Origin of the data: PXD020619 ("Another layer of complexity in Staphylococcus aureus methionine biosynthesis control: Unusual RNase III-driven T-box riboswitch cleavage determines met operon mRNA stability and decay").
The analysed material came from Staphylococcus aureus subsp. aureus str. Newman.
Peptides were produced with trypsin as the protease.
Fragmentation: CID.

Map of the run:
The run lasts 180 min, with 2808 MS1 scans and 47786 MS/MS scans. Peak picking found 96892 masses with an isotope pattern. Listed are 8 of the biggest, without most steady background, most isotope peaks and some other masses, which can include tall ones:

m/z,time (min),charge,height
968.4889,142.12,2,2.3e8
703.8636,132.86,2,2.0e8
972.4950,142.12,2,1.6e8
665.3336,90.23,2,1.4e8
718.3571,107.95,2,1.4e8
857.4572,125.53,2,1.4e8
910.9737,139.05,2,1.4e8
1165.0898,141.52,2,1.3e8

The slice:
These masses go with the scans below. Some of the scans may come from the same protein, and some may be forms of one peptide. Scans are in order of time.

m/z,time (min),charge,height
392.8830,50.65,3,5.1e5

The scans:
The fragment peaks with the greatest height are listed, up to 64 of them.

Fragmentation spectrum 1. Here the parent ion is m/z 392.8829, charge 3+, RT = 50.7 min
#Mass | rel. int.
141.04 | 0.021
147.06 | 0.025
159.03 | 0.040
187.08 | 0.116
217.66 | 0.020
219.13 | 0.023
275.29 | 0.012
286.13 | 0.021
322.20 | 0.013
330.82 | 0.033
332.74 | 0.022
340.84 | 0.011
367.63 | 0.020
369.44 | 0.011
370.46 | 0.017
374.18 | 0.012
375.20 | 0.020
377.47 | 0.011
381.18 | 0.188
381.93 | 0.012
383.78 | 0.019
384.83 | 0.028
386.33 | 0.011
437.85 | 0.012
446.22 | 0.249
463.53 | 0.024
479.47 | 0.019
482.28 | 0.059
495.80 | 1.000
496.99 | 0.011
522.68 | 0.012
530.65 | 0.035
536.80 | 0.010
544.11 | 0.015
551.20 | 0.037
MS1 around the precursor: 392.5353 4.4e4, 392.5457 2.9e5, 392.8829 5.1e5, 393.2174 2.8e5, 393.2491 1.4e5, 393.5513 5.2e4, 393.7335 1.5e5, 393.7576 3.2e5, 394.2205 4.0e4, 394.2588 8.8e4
Fragment ions: no assignments
Interpretation: no confident match

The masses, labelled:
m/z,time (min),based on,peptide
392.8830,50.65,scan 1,no label